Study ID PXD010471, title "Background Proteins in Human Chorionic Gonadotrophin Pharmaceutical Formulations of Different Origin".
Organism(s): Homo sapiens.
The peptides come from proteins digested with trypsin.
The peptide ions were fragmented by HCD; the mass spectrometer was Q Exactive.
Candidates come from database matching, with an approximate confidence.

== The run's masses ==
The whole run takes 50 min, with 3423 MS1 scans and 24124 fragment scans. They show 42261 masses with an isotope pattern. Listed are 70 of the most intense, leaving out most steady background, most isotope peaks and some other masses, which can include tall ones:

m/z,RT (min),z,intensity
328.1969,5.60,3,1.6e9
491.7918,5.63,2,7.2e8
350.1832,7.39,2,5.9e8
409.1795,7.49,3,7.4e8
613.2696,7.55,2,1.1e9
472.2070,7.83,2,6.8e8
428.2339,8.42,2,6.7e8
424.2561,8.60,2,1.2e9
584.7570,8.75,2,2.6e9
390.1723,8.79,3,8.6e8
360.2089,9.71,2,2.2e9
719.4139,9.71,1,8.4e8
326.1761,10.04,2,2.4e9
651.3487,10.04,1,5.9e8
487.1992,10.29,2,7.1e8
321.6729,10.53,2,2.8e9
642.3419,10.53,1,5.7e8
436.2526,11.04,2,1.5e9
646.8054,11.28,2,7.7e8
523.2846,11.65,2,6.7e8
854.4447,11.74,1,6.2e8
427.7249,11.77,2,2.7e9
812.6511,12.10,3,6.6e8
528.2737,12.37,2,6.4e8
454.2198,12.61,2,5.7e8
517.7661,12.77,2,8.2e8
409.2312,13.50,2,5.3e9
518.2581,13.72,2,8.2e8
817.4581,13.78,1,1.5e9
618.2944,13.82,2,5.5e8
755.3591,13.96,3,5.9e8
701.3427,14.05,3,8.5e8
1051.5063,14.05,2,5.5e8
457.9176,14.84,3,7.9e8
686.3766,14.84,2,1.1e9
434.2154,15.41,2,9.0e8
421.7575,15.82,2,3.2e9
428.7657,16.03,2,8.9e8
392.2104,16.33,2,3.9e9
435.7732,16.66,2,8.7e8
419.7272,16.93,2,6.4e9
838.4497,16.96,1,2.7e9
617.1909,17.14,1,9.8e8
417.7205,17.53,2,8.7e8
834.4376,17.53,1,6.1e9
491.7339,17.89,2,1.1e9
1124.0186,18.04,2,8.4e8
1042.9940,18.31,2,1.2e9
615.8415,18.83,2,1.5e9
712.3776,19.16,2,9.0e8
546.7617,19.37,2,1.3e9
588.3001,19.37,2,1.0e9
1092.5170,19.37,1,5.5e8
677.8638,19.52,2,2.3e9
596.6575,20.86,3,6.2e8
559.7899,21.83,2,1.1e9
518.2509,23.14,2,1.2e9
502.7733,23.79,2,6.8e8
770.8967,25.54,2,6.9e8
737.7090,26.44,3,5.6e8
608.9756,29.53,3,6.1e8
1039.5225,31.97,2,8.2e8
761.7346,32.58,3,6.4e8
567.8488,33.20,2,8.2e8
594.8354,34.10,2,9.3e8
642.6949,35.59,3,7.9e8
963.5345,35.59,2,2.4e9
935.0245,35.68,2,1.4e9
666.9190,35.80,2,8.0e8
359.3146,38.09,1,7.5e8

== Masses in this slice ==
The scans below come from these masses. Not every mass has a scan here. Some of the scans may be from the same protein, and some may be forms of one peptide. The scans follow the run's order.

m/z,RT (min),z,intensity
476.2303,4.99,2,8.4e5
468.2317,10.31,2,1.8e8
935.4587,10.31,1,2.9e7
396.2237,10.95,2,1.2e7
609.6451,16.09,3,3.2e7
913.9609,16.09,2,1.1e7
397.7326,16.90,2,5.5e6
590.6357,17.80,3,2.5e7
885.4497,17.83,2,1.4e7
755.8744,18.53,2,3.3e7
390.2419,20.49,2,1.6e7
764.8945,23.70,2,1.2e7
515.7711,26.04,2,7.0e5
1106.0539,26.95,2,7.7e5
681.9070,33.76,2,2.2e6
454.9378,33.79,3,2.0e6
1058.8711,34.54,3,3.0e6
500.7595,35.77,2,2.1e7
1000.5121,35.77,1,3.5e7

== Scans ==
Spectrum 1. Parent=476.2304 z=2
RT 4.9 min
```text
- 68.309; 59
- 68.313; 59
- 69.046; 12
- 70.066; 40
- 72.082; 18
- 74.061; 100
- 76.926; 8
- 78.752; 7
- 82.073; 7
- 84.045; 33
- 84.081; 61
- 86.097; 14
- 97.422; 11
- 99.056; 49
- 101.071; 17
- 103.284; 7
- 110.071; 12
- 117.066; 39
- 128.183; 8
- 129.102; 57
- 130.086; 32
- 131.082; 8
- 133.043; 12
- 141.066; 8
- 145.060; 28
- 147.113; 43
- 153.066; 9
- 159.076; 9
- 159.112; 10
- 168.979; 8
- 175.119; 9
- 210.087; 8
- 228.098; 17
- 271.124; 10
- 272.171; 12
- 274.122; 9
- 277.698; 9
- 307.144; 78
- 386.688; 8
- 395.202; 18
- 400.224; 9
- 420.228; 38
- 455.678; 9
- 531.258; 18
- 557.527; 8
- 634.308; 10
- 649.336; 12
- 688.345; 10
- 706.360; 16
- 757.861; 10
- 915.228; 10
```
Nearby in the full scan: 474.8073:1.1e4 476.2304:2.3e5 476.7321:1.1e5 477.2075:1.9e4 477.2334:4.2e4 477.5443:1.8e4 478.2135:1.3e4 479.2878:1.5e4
Labelled peaks: 74.061 immonium T; 84.045 immonium Q-NH3; 84.081 immonium K-NH3; 86.097 immonium L/I; 101.071 immonium Q; 117.066 a2; 129.102 y1-H2O; 130.086 y1-NH3; 133.043 immonium C(cam); 145.060 b2; 147.113 y1; 228.098 b3-H2O; 307.144 y2; 395.202 y7-H2O 2+; 420.228 y3; 531.258 y4-NH3; 649.336 y5; 688.345 y6-H2O; 706.360 y6
Likeliest peptide: GSTGTQLC(cam)K
ID confidence: 0.99
Protein: Interleukin-18-binding protein (IL18BP, O95998)

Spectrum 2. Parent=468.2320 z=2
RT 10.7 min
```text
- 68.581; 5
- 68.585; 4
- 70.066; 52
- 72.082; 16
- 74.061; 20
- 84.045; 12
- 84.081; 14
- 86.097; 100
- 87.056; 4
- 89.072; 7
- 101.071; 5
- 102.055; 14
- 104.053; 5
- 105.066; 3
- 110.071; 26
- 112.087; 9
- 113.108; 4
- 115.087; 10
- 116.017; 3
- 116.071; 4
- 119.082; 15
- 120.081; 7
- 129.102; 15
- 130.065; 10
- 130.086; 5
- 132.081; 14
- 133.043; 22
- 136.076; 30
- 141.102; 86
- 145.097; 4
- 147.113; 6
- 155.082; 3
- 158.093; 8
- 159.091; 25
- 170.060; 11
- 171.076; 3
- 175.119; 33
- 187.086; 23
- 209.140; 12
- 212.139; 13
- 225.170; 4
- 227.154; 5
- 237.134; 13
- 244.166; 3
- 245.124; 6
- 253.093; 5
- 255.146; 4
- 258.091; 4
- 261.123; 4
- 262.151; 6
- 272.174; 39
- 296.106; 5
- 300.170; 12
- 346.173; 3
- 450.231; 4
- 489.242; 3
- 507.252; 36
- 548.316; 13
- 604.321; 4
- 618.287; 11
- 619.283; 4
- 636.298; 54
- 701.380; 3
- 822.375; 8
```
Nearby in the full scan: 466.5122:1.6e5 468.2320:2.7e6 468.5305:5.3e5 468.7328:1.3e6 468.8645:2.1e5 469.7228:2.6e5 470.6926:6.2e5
Labelled peaks: 74.061 immonium T; 84.045 immonium E-H2O; 86.097 immonium L/I; 102.055 immonium E; 112.087 immonium R-NH3; 158.093 y1-NH3; 159.091 immonium W; 175.119 y1; 245.124 y2-NH3; 262.151 y2; 272.174 a2; 300.170 b2; 346.173 y3-NH3; 450.231 y4; 489.242 y5-H2O; 507.252 y5; 618.287 y6-H2O; 636.298 y6; 822.375 y7
Likeliest peptide: LWEGSTSR
ID confidence: 0.99
Protein: Interleukin-18-binding protein (IL18BP, O95998)

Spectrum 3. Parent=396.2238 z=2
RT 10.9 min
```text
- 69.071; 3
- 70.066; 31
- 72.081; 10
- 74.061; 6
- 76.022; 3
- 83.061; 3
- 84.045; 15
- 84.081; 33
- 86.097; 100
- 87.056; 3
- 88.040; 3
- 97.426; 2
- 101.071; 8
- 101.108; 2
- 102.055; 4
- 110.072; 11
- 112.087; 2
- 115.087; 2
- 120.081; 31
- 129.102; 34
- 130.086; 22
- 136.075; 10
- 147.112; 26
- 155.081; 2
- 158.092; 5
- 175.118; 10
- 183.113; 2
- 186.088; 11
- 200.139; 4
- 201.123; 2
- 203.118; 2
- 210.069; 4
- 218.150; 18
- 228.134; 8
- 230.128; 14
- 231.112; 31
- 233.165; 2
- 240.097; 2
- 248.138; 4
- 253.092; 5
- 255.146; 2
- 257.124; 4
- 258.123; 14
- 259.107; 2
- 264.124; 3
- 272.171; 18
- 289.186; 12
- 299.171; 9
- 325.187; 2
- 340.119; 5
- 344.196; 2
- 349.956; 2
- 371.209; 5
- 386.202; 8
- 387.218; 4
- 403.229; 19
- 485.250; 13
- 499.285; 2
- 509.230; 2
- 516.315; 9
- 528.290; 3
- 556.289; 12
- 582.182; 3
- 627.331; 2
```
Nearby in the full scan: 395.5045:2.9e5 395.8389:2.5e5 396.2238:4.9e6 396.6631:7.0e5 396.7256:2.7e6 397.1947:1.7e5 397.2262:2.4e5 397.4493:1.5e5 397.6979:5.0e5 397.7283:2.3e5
Labelled peaks: 84.045 immonium Q-NH3; 84.081 immonium K-NH3; 86.097 immonium L/I; 87.056 immonium N; 101.071 a1; 101.108 immonium K; 120.081 immonium F; 129.102 y1-H2O; 130.086 y1-NH3; 147.112 y1; 158.092 int(NA-CO); 186.088 int(NA); 200.139 y2-H2O; 201.123 y2-NH3; 218.150 y2; 228.134 int(IN); 248.138 a2; 257.124 int(NAA); 258.123 b2-H2O; 259.107 b2-NH3; 289.186 y3; 299.171 int(INA); 371.209 b3-H2O; 386.202 y4-NH3; 387.218 precursor-H2O 2+; 403.229 y4; 485.250 b4-H2O; 499.285 y5-NH3; 516.315 y5; 556.289 b5-H2O
Likeliest peptide: QFINAAK
ID confidence: 0.99
Protein: Trypsin (P00761, Sus scrofa) (or a close relative), a common contaminant

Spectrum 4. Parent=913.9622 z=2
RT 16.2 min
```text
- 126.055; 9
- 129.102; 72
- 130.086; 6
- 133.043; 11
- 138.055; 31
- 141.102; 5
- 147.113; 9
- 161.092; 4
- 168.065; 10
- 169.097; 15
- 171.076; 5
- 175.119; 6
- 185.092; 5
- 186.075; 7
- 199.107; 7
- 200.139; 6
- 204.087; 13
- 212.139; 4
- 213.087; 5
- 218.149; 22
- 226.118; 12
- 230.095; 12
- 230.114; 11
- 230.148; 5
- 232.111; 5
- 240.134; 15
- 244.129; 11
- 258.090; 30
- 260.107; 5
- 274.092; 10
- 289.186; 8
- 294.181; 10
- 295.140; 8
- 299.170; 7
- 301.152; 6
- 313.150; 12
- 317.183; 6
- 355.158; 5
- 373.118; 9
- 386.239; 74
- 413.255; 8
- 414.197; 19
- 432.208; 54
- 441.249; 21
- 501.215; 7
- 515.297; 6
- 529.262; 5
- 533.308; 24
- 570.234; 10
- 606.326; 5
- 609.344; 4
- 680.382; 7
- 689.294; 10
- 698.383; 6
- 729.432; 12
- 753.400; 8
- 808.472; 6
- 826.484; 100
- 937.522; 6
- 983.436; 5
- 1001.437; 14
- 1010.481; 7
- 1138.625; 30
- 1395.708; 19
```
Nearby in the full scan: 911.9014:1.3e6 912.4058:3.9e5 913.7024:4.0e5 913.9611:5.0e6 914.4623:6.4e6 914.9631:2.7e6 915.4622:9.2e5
Labelled peaks: 129.102 y1-H2O; 130.086 y1-NH3; 133.043 immonium C(cam); 141.102 int(PA-CO); 147.113 y1; 161.092 a2; 169.097 int(PA); 171.076 b2-H2O; 185.092 int(PS); 200.139 y2-H2O; 212.139 int(TK-H2O); 213.087 int(DP); 218.149 y2; 226.118 int(QP); 230.095 int(PC(cam)-CO); 230.148 int(TK); 240.134 int(PAA); 244.129 int(KD); 258.090 int(PC(cam)); 289.186 y3; 294.181 int(PPV); 295.140 int(PSQ-H2O); 299.170 b3-H2O; 313.150 int(PSQ); 317.183 b3; 373.118 int(DPC(cam)); 386.239 y4; 414.197 b4-H2O; 432.208 b4; 441.249 int(PPVF); 501.215 b9 2+; 529.262 b5; 533.308 y5; 570.234 int(PC(cam)PSQ); 606.326 int(PSQPPV); 689.294 b6; 729.432 y7; 826.484 y8; 937.522 y9-NH3; 983.436 b9-H2O; 1001.437 b9; 1138.625 y11; 1395.708 y13
Likeliest peptide: STKDPC(cam)PSQPPVFPAAK
ID confidence: 0.99
Protein: Interleukin-18-binding protein (IL18BP, O95998)

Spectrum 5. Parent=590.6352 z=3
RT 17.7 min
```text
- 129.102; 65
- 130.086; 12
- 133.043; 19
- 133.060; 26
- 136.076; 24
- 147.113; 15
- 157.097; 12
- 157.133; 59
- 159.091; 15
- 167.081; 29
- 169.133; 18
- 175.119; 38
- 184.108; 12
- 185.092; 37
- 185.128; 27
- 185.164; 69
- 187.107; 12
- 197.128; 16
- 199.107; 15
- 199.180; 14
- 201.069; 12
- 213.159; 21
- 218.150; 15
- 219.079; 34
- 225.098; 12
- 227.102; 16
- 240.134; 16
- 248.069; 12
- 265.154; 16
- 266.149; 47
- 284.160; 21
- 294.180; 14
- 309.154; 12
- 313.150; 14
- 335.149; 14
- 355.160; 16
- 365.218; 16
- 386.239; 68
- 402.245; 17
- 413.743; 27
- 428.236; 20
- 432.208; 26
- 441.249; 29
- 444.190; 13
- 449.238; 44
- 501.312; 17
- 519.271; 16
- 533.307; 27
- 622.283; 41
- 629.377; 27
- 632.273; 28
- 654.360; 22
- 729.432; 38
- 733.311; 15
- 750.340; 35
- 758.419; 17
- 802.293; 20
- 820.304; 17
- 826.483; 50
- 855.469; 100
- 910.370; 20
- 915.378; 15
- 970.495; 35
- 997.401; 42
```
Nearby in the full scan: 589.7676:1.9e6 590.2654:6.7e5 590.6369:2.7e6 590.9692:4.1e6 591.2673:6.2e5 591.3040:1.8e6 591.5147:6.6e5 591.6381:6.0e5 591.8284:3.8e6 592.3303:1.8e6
Compared with scan 4, the neutral mass is about 57.03 Da lighter. Shared peaks include scan 4's b4, y1, y2, y4, y5, y7 and y8. Shifted by that mass: scan 4's b6 to 632.273.
Labelled peaks: 129.102 y1-H2O; 130.086 y1-NH3; 147.113 y1; 218.150 y2; 365.218 y7 2+; 386.239 y4; 413.743 y8 2+; 432.208 b4; 533.307 y5; 632.273 b6; 729.432 y7; 826.483 y8
Likeliest peptide: STKDPCPSQPPVFPAAK
ID confidence: 0.99
Protein: Interleukin-18-binding protein (IL18BP, O95998)

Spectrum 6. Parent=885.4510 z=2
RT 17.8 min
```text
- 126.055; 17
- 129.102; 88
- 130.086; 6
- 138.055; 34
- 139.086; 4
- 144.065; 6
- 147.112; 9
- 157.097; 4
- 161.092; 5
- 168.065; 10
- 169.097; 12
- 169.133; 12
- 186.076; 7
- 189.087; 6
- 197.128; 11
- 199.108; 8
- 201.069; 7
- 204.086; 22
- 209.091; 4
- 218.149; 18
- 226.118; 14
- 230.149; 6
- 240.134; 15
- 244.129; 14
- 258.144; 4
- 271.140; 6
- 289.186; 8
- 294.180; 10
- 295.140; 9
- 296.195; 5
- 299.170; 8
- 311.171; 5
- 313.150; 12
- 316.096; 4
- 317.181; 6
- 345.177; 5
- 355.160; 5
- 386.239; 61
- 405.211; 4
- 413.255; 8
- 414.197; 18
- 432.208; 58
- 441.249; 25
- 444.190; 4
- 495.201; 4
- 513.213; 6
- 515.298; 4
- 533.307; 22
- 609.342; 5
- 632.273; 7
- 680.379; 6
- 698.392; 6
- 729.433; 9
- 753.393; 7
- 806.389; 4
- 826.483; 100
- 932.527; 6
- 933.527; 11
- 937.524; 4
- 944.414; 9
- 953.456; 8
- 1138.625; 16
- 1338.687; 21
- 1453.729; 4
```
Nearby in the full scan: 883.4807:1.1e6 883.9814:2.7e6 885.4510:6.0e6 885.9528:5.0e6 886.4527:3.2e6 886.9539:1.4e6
The same neutral mass as scan 5, at another charge and at about the same time. Shared peaks include scan 5's b4, b6, y1, y2, y4, y5, y7 and y8.
Labelled peaks: 129.102 y1-H2O; 130.086 y1-NH3; 147.112 y1; 161.092 a2; 169.097 int(PA); 169.133 int(PV-CO); 189.087 b2; 197.128 int(PV); 201.069 int(PC); 218.149 y2; 226.118 int(QP); 230.149 int(TK); 240.134 int(PAA); 244.129 int(KD); 289.186 y3; 294.180 int(PPV); 295.140 int(PSQ-H2O); 299.170 b3-H2O; 313.150 int(PSQ); 316.096 int(DPC); 317.181 b3; 345.177 int(TKD); 386.239 y4; 414.197 b4-H2O; 432.208 b4; 441.249 int(PPVF); 444.190 int(KDPC); 513.213 int(PCPSQ); 533.307 y5; 609.342 int(PPVFPA); 632.273 b6; 729.433 y7; 826.483 y8; 944.414 b9; 1138.625 y11; 1338.687 y13
Likeliest peptide: STKDPCPSQPPVFPAAK
ID confidence: 0.99
Protein: Interleukin-18-binding protein (IL18BP, O95998)

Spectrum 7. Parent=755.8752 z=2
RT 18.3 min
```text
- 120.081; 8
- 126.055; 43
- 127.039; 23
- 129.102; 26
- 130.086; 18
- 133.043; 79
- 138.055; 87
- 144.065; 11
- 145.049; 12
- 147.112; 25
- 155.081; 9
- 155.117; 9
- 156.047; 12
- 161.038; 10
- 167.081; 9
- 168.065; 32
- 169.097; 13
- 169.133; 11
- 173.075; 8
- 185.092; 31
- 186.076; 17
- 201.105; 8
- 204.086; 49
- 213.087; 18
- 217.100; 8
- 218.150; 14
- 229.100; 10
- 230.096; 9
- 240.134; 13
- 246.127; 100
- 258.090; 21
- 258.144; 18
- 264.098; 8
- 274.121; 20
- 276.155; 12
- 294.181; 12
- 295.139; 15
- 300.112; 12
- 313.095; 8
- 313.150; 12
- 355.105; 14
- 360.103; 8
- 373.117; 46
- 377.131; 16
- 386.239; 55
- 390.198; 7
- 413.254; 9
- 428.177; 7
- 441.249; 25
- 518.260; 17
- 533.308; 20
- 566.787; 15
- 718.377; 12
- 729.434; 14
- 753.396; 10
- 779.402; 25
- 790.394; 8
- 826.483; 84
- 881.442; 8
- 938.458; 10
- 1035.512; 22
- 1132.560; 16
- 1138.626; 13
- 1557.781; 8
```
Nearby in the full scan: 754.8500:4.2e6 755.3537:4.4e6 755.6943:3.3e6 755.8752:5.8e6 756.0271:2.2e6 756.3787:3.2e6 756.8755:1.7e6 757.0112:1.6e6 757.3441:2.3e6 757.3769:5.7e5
Relative to scan 5, this peptide measures about 259.15 Da lighter. Shared peaks include scan 5's y1, y2, y4, y5, y7 and y8. Moved by the same mass: that scan's b6 to 373.117 (b3 here).
Labelled peaks: 120.081 immonium F; 129.102 y1-H2O; 130.086 y1-NH3; 133.043 immonium C(cam); 147.112 y1; 185.092 a2; 213.087 b2; 218.150 y2; 240.134 int(PAA); 294.181 int(PPV); 295.139 int(PSQ-H2O); 313.150 int(PSQ); 355.105 b3-H2O; 373.117 b3; 386.239 y4; 441.249 int(PPVF); 533.308 y5; 729.434 y7; 826.483 y8; 1138.626 y11
Likeliest peptide: DPC(cam)PSQPPVFPAAK
ID confidence: 0.99
Protein: Interleukin-18-binding protein (IL18BP, O95998)

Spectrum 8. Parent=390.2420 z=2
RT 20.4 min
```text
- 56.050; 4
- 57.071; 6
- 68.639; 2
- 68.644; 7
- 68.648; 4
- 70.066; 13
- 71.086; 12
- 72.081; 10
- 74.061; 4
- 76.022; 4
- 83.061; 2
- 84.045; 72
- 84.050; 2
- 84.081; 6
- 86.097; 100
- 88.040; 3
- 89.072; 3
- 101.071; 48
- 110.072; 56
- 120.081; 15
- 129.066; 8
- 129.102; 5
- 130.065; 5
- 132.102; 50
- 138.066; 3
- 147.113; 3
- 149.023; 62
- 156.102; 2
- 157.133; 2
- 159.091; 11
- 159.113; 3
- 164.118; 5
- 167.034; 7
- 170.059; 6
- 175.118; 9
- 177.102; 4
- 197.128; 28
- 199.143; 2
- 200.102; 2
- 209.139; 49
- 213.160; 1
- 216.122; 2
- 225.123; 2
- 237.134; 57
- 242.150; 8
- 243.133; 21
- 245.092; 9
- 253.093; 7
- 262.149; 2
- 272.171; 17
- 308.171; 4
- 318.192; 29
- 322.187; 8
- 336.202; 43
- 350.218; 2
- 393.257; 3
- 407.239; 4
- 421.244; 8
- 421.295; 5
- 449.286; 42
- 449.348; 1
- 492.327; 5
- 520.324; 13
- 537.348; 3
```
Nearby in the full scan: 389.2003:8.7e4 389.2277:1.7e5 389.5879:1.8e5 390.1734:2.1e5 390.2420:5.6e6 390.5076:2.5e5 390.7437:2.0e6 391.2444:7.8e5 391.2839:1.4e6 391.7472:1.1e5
Labelled peaks: 72.081 immonium V; 84.045 immonium Q-NH3; 86.097 immonium L/I; 101.071 immonium Q; 110.072 immonium H; 132.102 y1; 199.143 int(VV); 200.102 int(AQ); 209.139 a2; 213.160 int(VL); 237.134 b2; 242.150 y2-H2O; 243.133 y2-NH3; 318.192 b3-H2O; 336.202 b3; 421.295 a4; 449.286 b4; 492.327 a5; 520.324 b5
Likeliest peptide: HVVLAQL
ID confidence: 0.95
Protein: Interleukin-18-binding protein (IL18BP, O95998)

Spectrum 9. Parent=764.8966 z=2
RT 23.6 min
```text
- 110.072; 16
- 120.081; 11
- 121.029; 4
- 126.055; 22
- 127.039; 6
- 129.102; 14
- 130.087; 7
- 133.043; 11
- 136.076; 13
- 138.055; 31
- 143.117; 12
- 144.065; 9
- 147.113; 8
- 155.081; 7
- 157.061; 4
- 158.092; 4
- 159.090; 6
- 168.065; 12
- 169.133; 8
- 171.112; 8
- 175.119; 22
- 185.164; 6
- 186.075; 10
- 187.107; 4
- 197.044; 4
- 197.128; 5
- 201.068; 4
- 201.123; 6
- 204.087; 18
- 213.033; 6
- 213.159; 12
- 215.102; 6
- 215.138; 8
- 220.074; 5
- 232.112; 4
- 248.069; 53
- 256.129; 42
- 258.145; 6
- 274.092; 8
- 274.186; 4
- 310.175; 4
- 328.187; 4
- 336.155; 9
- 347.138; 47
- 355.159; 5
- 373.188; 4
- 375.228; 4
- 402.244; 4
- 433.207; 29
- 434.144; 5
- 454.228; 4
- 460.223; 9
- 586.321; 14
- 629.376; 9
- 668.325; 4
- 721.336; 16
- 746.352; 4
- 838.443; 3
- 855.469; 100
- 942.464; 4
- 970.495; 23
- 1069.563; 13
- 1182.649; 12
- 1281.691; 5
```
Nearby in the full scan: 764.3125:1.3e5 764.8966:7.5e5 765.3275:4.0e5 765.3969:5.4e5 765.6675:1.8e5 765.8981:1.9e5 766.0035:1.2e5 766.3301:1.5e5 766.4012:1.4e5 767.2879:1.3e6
Labelled peaks: 133.043 immonium C(cam); 158.092 y1-NH3; 175.119 y1; 220.074 a2; 248.069 b2; 328.187 int(LVD); 347.138 b3; 355.159 int(PEQ); 373.188 int(C(cam)VL); 402.244 y3; 454.228 int(PEQV); 460.223 b4; 629.376 y5; 838.443 y7-NH3; 855.469 y7; 970.495 y8; 1069.563 y9; 1182.649 y10
Likeliest peptide: SC(cam)VLVDPEQVVQR
ID confidence: 0.99
Protein: Interleukin-18-binding protein (IL18BP, O95998)

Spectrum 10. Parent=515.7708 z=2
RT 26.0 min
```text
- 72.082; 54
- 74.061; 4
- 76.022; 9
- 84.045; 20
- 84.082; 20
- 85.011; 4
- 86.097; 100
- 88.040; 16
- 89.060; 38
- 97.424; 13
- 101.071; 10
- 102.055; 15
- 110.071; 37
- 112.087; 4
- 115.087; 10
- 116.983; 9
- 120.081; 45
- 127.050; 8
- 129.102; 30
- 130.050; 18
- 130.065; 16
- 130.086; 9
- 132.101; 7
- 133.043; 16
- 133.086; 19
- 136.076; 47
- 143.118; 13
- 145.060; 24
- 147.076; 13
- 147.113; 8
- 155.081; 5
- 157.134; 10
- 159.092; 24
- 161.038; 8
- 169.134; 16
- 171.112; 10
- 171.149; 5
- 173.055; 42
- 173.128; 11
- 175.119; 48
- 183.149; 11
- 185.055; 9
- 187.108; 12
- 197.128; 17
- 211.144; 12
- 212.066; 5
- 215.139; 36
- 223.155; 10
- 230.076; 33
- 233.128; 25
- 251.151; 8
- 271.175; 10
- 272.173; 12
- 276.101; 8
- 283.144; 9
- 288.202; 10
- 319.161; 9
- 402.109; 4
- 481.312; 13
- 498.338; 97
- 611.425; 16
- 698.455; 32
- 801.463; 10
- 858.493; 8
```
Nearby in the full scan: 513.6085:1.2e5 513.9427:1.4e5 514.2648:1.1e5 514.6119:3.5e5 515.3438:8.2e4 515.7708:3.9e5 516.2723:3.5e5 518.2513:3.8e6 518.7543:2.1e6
Labelled peaks: 86.097 immonium L/I; 88.040 a1; 112.087 immonium R-NH3; 145.060 a2; 173.055 b2; 175.119 y1; 212.066 b3-H2O; 230.076 b3; 271.175 y2-NH3; 288.202 y2; 402.109 b5-H2O; 481.312 y4-NH3; 498.338 y4; 611.425 y5; 698.455 y6; 801.463 y7; 858.493 y8
Likeliest peptide: DGGCSLPILR
ID confidence: 0.99
Protein: Latent-transforming growth factor beta-binding protein 4 (LTBP4, Q8N2S1)

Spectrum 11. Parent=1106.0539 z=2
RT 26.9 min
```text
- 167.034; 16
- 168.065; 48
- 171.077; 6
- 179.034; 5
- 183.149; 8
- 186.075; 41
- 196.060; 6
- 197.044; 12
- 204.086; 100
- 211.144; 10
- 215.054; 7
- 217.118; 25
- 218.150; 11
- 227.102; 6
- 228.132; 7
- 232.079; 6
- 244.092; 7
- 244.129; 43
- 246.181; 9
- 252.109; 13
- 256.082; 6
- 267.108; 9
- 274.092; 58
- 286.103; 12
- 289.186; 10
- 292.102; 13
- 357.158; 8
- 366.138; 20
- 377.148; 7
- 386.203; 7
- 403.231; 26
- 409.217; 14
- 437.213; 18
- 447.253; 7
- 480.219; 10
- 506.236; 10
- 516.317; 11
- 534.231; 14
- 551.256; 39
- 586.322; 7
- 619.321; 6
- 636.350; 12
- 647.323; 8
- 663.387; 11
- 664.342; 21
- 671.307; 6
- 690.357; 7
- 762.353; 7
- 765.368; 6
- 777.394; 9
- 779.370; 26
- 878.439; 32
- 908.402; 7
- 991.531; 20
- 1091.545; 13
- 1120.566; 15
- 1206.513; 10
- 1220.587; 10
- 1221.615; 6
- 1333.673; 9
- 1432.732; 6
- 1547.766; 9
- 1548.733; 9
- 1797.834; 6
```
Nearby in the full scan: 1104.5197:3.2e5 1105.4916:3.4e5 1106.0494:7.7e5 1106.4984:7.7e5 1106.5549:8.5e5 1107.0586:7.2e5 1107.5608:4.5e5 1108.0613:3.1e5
Against scan 3, the neutral mass is about 1419.66 Da heavier. Recurring here: scan 3's y2, y3, y4 and y5.
Labelled peaks: 218.150 y2; 289.186 y3; 386.203 y4-NH3; 403.231 y4; 409.217 a4; 437.213 b4; 480.219 int(HNID); 516.317 y5; 534.231 b5-NH3; 551.256 b5; 636.350 a6; 647.323 b6-NH3; 663.387 y6; 664.342 b6; 762.353 b7-NH3; 765.368 y14-H2O 2+; 779.370 b7; 878.439 b8; 991.531 b9; 1091.545 y10; 1120.566 b10; 1220.587 y11; 1333.673 y12; 1432.732 y13; 1547.766 y14; 1548.733 b14
Likeliest peptide: LGEHNIDVLEGNEQFINAAK
ID confidence: 0.99
Protein: Trypsin (P00761, Sus scrofa), a common contaminant

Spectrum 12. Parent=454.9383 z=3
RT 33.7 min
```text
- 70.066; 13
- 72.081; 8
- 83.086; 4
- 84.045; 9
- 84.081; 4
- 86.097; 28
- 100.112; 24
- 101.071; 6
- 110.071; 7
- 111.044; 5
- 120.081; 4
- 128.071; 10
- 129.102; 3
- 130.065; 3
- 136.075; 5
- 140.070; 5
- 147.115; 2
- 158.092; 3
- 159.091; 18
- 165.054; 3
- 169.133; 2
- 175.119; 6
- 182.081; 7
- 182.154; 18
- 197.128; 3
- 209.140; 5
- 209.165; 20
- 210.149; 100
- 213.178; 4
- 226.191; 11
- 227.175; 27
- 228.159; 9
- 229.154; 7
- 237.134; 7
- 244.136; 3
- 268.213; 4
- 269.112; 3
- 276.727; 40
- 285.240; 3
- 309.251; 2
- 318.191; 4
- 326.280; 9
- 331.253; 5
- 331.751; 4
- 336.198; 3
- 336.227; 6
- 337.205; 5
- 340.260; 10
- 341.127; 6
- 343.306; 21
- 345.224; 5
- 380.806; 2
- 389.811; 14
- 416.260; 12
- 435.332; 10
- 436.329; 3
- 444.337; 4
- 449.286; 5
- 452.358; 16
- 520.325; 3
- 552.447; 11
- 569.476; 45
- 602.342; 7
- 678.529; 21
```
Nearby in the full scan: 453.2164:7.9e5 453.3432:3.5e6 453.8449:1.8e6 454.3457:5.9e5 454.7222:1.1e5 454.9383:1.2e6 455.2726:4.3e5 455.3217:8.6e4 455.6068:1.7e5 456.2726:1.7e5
Against scan 8, the neutral mass is about 583.32 Da heavier. Recurring here: that scan's b2, b3, b4 and b5.
Labelled peaks: 72.081 immonium V; 84.045 immonium Q-NH3; 86.097 immonium L/I; 101.071 immonium Q; 110.071 immonium H; 158.092 y1-NH3; 159.091 immonium W; 175.119 y1; 209.140 a2; 237.134 b2; 318.191 b3-H2O; 336.198 b3; 345.224 y3; 416.260 y4; 449.286 b4; 520.325 b5; 602.342 y5
Likeliest peptide: HVVLAQLWAGLR
ID confidence: 0.99
Protein: Interleukin-18-binding protein (IL18BP, O95998)

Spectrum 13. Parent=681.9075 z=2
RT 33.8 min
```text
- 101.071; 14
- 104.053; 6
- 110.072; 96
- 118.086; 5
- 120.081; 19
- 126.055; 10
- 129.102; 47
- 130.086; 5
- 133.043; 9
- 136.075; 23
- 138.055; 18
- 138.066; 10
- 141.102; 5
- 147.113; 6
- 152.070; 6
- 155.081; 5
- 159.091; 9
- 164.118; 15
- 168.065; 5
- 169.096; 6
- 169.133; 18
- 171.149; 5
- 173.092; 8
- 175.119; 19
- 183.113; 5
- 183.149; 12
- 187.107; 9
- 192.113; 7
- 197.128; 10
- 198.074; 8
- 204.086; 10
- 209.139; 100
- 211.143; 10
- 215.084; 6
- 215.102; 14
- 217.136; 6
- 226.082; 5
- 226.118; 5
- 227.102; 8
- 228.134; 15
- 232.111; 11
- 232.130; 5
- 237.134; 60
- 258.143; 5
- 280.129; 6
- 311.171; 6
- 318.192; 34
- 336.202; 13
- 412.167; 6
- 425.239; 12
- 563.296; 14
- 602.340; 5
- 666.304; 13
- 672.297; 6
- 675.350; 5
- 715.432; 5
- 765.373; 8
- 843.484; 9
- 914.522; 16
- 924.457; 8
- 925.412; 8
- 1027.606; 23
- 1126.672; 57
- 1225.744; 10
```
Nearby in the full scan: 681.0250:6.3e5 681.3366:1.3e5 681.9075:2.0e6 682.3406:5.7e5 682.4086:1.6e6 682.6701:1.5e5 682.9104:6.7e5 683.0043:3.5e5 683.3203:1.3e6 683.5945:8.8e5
The same neutral mass as scan 12, at another charge and at about the same time. The peaks in common include that scan's b2, b3, y1 and y5.
Labelled peaks: 101.071 immonium Q; 110.072 immonium H; 159.091 immonium W; 175.119 y1; 209.139 a2; 237.134 b2; 318.192 b3-H2O; 336.202 b3; 602.340 y5; 715.432 y6; 843.484 y7; 914.522 y8; 1027.606 y9; 1126.672 y10; 1225.744 y11
Likeliest peptide: HVVLAQLWAGLR
ID confidence: 0.99
Protein: Interleukin-18-binding protein (IL18BP, O95998)

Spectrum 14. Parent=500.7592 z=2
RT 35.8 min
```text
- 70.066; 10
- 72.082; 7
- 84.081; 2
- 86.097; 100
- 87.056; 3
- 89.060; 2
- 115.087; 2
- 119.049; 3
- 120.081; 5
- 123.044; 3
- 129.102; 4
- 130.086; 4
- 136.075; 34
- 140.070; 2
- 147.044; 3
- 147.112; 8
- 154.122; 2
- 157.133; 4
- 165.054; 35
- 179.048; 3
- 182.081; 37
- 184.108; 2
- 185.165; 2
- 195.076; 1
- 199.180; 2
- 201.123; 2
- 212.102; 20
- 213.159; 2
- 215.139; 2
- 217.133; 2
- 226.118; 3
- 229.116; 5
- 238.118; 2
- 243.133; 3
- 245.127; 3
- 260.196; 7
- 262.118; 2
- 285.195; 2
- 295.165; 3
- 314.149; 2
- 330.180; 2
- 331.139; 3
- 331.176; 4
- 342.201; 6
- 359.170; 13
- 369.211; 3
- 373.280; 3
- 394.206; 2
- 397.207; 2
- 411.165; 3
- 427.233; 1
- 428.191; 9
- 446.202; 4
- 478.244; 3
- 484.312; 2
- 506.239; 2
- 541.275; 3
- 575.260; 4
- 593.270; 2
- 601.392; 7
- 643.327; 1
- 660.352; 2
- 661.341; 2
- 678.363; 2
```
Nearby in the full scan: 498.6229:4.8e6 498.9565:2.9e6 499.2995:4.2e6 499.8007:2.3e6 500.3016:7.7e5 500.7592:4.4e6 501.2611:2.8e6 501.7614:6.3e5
Labelled peaks: 70.066 immonium P; 86.097 immonium L/I; 87.056 immonium N; 120.081 immonium F; 136.075 immonium Y; 182.081 y1; 184.108 int(PN-CO); 201.123 int(SI); 212.102 int(PN); 217.133 a2; 245.127 b2; 262.118 int(NF); 295.165 y2; 331.176 a3; 359.170 b3; 446.202 int(PNFS); 478.244 a4; 506.239 b4; 575.260 b5-H2O; 593.270 b5
Likeliest peptide: FPNFSILY
ID confidence: 0.99
Protein: Interleukin-18-binding protein (IL18BP, O95998)

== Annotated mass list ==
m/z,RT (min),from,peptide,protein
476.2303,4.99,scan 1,GSTGTQLC(cam)K,IL18BP
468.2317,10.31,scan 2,LWEGSTSR,IL18BP
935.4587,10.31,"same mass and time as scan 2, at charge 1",LWEGSTSR,IL18BP
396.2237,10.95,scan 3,QFINAAK,"Trypsin (P00761) of Sus scrofa (or a close relative), a contaminant"
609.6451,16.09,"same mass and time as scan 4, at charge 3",STKDPC(cam)PSQPPVFPAAK,IL18BP
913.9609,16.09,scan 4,STKDPC(cam)PSQPPVFPAAK,IL18BP
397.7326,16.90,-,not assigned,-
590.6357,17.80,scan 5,STKDPCPSQPPVFPAAK,IL18BP
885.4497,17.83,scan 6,STKDPCPSQPPVFPAAK,IL18BP
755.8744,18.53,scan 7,DPC(cam)PSQPPVFPAAK,IL18BP
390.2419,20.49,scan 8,HVVLAQL,IL18BP
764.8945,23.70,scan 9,SC(cam)VLVDPEQVVQR,IL18BP
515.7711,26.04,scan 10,DGGCSLPILR,LTBP4
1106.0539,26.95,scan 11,LGEHNIDVLEGNEQFINAAK,"Trypsin (P00761) of Sus scrofa, a contaminant"
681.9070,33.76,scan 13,HVVLAQLWAGLR,IL18BP
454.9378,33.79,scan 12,HVVLAQLWAGLR,IL18BP
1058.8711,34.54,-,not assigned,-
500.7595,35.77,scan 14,FPNFSILY,IL18BP
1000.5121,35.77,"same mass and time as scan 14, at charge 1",FPNFSILY,IL18BP

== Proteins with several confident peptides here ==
- Scans 1, 2, 4, 5, 6, 7, 8, 9, 12, 13 and 14: 8 peptides of Interleukin-18-binding protein (IL18BP, O95998). These scans cover residues 46-62, 92-99, 114-121, 124-132 and 149-173 of its 194 residues.
- Scans 3 and 11: 2 peptides of Trypsin (P00761, Sus scrofa), a common contaminant. These scans cover residues 58-77 of its 231 residues. 1 of the peptides could also come from a close relative.